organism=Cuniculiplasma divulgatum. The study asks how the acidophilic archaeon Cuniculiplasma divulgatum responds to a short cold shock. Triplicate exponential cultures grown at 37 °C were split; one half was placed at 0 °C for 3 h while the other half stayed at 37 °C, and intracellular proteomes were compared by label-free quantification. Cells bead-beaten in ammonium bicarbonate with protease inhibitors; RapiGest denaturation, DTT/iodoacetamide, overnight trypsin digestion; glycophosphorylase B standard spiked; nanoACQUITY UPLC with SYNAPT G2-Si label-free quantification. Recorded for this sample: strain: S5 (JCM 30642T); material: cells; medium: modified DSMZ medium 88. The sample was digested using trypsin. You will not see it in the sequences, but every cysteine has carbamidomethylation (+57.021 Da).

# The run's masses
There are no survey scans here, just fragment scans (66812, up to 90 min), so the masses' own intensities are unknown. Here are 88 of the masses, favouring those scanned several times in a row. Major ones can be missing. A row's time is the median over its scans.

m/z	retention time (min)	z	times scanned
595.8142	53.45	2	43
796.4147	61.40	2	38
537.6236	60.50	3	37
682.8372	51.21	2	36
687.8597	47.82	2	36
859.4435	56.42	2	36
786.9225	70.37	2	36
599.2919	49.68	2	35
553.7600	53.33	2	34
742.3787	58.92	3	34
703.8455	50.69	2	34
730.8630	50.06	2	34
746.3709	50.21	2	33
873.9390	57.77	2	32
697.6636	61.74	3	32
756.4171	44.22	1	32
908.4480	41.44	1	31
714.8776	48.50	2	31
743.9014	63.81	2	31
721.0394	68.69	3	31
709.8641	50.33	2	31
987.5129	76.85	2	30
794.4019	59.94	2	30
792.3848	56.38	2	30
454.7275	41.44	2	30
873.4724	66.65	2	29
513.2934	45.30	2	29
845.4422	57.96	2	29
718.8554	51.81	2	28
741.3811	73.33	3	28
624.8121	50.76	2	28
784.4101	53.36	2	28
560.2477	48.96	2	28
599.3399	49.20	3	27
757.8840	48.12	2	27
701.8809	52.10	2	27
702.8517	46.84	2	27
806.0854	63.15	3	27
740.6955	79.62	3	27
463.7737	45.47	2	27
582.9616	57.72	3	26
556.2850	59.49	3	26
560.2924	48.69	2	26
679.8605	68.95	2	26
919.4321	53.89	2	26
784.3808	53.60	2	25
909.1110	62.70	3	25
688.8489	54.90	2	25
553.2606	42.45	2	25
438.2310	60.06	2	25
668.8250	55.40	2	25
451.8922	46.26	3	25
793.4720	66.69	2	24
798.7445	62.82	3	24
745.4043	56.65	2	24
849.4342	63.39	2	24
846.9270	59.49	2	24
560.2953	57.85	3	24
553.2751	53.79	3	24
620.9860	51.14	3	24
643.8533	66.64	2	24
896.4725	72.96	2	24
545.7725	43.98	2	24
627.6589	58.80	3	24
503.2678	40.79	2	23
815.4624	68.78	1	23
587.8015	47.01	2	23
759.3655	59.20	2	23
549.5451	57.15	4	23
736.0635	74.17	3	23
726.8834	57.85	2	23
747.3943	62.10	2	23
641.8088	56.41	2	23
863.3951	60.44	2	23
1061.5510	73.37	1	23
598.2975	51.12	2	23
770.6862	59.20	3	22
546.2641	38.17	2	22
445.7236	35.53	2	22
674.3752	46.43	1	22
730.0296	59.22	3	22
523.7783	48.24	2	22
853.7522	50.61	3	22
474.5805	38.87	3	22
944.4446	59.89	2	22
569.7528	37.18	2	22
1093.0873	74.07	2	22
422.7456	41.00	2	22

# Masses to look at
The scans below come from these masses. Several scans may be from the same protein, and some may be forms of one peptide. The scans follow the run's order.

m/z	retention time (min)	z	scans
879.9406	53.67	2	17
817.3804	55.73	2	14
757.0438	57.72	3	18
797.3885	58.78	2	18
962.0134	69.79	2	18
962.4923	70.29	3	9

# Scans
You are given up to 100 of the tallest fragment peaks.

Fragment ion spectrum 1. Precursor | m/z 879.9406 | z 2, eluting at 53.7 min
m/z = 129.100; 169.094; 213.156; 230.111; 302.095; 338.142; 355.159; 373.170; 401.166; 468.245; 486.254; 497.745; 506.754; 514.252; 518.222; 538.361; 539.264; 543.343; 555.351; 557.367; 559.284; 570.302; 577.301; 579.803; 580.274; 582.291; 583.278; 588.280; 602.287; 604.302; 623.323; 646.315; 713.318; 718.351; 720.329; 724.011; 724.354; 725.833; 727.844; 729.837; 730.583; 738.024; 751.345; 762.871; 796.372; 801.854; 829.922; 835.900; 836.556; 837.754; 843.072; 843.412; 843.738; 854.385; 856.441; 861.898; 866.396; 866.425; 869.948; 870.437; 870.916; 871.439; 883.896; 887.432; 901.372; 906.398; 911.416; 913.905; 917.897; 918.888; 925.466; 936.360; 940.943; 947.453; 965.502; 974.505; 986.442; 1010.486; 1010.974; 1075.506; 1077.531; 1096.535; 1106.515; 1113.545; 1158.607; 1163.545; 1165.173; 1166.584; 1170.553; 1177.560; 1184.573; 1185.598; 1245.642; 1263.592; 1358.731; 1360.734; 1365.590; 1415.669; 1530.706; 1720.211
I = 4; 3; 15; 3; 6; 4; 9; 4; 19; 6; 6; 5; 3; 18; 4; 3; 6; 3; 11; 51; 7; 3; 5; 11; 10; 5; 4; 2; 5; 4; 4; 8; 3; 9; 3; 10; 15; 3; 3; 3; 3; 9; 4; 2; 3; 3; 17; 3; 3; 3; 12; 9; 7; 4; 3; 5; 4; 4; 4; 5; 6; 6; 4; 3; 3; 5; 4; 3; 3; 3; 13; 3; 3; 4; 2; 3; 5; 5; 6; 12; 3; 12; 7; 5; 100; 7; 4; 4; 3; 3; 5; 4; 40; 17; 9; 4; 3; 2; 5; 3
Identified fragments: no ion series assigned
First choice: none found

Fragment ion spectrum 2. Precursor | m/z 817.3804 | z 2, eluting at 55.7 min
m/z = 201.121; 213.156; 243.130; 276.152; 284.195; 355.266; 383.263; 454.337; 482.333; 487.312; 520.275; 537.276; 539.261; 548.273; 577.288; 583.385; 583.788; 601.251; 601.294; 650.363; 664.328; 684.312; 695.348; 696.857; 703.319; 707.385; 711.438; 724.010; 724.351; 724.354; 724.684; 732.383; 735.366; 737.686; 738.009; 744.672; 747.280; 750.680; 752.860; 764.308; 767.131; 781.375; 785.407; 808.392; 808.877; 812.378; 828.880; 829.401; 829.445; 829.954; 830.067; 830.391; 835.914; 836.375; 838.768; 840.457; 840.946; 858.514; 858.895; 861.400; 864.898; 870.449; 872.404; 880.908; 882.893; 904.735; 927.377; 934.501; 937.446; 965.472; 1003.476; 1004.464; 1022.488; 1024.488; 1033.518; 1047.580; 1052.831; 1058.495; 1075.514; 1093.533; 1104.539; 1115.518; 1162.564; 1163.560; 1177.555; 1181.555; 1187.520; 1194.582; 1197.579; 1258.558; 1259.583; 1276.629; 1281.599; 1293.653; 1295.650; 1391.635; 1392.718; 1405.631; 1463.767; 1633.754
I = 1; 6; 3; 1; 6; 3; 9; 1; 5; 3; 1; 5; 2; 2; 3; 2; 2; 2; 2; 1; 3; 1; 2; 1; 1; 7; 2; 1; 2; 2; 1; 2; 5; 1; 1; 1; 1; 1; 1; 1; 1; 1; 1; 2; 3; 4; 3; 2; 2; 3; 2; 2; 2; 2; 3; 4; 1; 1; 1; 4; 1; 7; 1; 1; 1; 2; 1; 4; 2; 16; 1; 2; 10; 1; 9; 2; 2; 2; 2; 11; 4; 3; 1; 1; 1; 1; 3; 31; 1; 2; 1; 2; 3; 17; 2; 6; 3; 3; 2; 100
Identified fragments: 1633.754 is p+ | 1033.518 is y8+ | 707.385 is y6+ | 870.449 is y7+ | 1391.635 is y11+ | 537.276 is y4+ | 808.877 is p-NH3++ | 243.130 is b2+ | 601.251 is b5+ | 927.377 is b7+ | 764.308 is b6+ | 650.363 is y5+ | 1163.560 is y9+ isotope | 747.280 is b6-NH3+ | 1259.583 is y10-NH3+ | 1162.564 is y9+
First choice: IEDNEYYGINTFR - high

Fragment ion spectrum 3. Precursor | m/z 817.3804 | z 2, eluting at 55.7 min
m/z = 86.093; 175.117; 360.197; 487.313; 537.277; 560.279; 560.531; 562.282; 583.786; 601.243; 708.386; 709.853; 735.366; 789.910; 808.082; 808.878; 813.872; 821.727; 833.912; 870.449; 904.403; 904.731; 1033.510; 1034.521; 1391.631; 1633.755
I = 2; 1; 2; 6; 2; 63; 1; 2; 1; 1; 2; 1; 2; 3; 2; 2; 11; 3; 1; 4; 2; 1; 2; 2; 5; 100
Same precursor as scan 2 and at about the same time. The peaks in common include that scan's b5+, y4+, y7+, y8+ and y11+.
Identified fragments: 1633.755 is p+ | 1391.631 is y11+ | 870.449 is y7+ | 1034.521 is y8+ isotope | 1033.510 is y8+ | 808.878 is p-NH3++ | 537.277 is y4+ | 86.093 is L/I immonium | 175.117 is y1+ | 601.243 is b5+
First choice: IEDNEYYGINTFR - high

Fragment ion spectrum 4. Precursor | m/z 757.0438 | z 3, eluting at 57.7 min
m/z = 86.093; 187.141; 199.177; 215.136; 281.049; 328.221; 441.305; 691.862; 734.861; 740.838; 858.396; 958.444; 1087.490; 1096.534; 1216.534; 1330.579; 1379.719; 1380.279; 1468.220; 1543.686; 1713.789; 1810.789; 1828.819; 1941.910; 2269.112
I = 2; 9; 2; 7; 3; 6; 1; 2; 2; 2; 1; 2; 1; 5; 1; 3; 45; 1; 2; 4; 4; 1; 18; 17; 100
Identified fragments: 2269.112 is p+ | 1828.819 is y16+ | 1941.910 is y17+ | 187.141 is a2+ | 215.136 is b2+ | 328.221 is b3+ | 1543.686 is y13+ | 1713.789 is y15+ | 1330.579 is y11+ | 958.444 is y8+ | 1087.490 is y9+ | 1216.534 is y10+ | 1810.789 is y16-H2O+ | 441.305 is b4+
First choice: TLLIDGINVNEEACNEHLSK - high

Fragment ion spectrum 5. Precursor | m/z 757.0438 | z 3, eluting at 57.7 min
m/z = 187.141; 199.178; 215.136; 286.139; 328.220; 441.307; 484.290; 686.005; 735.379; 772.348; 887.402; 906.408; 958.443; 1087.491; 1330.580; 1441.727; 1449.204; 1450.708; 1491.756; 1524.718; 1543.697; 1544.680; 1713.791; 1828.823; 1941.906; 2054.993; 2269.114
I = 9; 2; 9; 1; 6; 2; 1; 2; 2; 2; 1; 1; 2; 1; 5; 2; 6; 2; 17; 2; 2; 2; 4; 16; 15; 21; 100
The same precursor as scan 4 and at about the same time. Shared peaks include scan 4's b4+, y8+, y9+, y11+, y13+, y15+, y16+ and y17+.
Identified fragments: 2269.114 is p+ | 2054.993 is y18+ | 1828.823 is y16+ | 1941.906 is y17+ | 187.141 is a2+ | 215.136 is b2+ | 328.220 is b3+ | 1330.580 is y11+ | 1713.791 is y15+ | 958.443 is y8+ | 1543.697 is y13+ | 772.348 is y13++ | 441.307 is b4+ | 906.408 is y16-NH3++ | 286.139 is int. IDG | 1087.491 is y9+ | 484.290 is y4+ | 887.402 is y7+
First choice: TLLIDGINVNEEACNEHLSK - very high

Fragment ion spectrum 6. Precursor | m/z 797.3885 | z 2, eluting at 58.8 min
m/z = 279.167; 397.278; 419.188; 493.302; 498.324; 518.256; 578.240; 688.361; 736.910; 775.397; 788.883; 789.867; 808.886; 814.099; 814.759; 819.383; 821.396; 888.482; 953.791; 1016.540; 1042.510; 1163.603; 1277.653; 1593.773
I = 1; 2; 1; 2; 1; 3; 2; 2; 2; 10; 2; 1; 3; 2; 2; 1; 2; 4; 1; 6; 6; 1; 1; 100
Identified fragments: 1593.773 is p+ | 775.397 is y7+ | 1016.540 is y9+ | 888.482 is y8+ | 518.256 is y4+ | 788.883 is p-NH3++ | 688.361 is y6+ | 578.240 is b5+ | 819.383 is b7+ | 1163.603 is y10+ | 419.188 is y3+ | 1277.653 is y11+
First choice: AMNNFQISGIVEDR - very high

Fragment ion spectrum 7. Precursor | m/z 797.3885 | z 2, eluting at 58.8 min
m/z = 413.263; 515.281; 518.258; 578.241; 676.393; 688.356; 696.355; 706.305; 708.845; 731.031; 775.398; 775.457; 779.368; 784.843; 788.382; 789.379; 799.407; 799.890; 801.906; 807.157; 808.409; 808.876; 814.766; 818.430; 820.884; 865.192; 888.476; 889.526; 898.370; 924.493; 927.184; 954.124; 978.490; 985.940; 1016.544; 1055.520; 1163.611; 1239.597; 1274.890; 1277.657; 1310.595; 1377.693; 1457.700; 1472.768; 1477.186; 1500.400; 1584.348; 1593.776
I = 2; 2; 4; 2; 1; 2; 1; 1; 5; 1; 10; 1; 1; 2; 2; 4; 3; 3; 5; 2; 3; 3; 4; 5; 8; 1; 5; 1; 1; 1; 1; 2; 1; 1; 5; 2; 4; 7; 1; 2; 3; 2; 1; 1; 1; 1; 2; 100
The same precursor as scan 6 and at about the same time. Shared peaks include scan 6's b5+, y4+, y6+, y7+, y8+, y9+, y10+ and y11+.
Identified fragments: 1593.776 is p+ | 775.398 is y7+ | 1016.544 is y9+ | 888.476 is y8+ | 518.258 is y4+ | 1163.611 is y10+ | 788.382 is p-H2O++ | 1277.657 is y11+ | 578.241 is b5+ | 688.356 is y6+ | 696.355 is y12++ | 706.305 is b6+
First choice: AMNNFQISGIVEDR - very high

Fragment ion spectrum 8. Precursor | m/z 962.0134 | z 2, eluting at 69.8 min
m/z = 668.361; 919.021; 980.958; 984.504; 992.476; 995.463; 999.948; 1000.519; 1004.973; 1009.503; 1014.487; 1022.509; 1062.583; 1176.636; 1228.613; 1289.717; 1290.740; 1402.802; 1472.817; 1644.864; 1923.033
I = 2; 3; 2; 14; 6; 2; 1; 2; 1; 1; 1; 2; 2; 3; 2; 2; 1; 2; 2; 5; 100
Identified fragments: 1923.033 is p+ | 1176.636 is y11+ | 1062.583 is y10+ | 1402.802 is y13+ | 1289.717 is y12+
First choice: SFGSAALLNPVLGYDTVAK - low

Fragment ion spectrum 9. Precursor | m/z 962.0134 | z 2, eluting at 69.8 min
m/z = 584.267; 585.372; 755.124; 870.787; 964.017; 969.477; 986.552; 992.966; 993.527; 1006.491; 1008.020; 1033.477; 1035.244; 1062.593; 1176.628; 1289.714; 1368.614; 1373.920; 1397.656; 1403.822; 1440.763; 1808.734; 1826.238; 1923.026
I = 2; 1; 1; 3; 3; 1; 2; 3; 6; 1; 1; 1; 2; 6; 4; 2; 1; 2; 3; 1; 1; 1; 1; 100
Identified fragments: 1923.026 is p+ | 1062.593 is y10+ | 1176.628 is y11+ | 1289.714 is y12+
First choice: SFGSAALLNPVLGYDTVAK - low

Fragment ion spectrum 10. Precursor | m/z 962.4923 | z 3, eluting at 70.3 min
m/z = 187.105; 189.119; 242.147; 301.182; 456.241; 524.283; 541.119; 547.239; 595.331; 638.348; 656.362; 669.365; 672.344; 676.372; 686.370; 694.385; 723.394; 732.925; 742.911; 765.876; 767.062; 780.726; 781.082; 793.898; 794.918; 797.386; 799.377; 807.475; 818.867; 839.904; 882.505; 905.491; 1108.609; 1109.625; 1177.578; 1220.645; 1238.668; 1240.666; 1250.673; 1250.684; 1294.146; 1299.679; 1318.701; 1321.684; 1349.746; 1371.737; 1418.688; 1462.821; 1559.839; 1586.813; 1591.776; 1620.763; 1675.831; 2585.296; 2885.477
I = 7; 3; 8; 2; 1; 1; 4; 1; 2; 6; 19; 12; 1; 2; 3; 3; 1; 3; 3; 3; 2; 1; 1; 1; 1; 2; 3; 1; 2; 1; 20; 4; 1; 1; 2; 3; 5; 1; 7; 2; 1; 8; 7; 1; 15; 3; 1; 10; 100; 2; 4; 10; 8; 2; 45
Identified fragments: 1559.839 is y15+ | 2885.477 is p+ | 1299.679 is y13+ | 187.105 is y2-NH3+ | 1586.813 is b15+ | 2585.296 is b25+ | 301.182 is y3+ | 793.898 is b15++ | 524.283 is int. PAVQQ
First choice: LMYSGPGAGLHEIFIPAVQQGSSIMPGK - low

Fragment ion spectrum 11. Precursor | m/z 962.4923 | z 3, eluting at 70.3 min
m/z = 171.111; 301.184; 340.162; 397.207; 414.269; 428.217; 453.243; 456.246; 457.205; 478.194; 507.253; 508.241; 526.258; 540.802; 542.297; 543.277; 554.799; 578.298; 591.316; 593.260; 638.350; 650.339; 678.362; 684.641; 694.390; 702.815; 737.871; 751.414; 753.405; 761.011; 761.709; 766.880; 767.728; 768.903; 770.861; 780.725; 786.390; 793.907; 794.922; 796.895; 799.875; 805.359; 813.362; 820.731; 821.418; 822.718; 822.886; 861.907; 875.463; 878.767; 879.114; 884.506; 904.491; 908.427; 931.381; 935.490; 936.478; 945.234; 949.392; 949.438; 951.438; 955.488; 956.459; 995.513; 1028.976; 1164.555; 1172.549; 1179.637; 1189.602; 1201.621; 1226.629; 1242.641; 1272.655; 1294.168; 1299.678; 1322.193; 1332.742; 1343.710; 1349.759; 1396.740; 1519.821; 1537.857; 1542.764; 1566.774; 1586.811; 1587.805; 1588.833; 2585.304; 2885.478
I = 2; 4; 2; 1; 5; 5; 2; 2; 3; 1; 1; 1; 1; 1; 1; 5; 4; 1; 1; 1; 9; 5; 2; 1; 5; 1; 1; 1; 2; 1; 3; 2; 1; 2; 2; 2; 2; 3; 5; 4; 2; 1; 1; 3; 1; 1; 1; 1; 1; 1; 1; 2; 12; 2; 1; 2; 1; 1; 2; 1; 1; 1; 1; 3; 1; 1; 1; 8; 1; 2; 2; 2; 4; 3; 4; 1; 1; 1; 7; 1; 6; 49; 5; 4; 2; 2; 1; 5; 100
Identified fragments: 2885.478 is p+ | 650.339 is y13++ | 2585.304 is b25+ | 1299.678 is y13+ | 301.184 is y3+ | 793.907 is b15++ | 1587.805 is b15+ isotope | 1586.811 is b15+ | 508.241 is y10-NH3++
First choice: LMYSGPGAGLHEIFIPAVQQGSSIMPGK - low

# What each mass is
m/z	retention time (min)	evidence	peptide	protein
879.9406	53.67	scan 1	unassigned	-
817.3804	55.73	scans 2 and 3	IEDNEYYGINTFR	Aspartate ammonia-lyase (A0A1N5WLU8)
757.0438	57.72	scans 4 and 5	TLLIDGINVNEEACNEHLSK	Aspartate ammonia-lyase (A0A1N5WLU8)
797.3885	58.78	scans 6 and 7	AMNNFQISGIVEDR	Aspartate ammonia-lyase (A0A1N5WLU8)
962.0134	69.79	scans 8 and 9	SFGSAALLNPVLGYDTVAK (uncertain)	Aspartate ammonia-lyase (A0A1N5WLU8), if the peptide is right
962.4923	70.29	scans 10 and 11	LMYSGPGAGLHEIFIPAVQQGSSIMPGK (uncertain)	Aspartate ammonia-lyase (A0A1N5WLU8), if the peptide is right

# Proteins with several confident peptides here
- Scans 2, 3, 4, 5, 6 and 7: 3 peptides of Aspartate ammonia-lyase (CPM_1834, A0A1N5WLU8). These scans cover residues 14-40 and 382-401 of its 454 residues. Scans 8, 9, 10 and 11 may belong here too.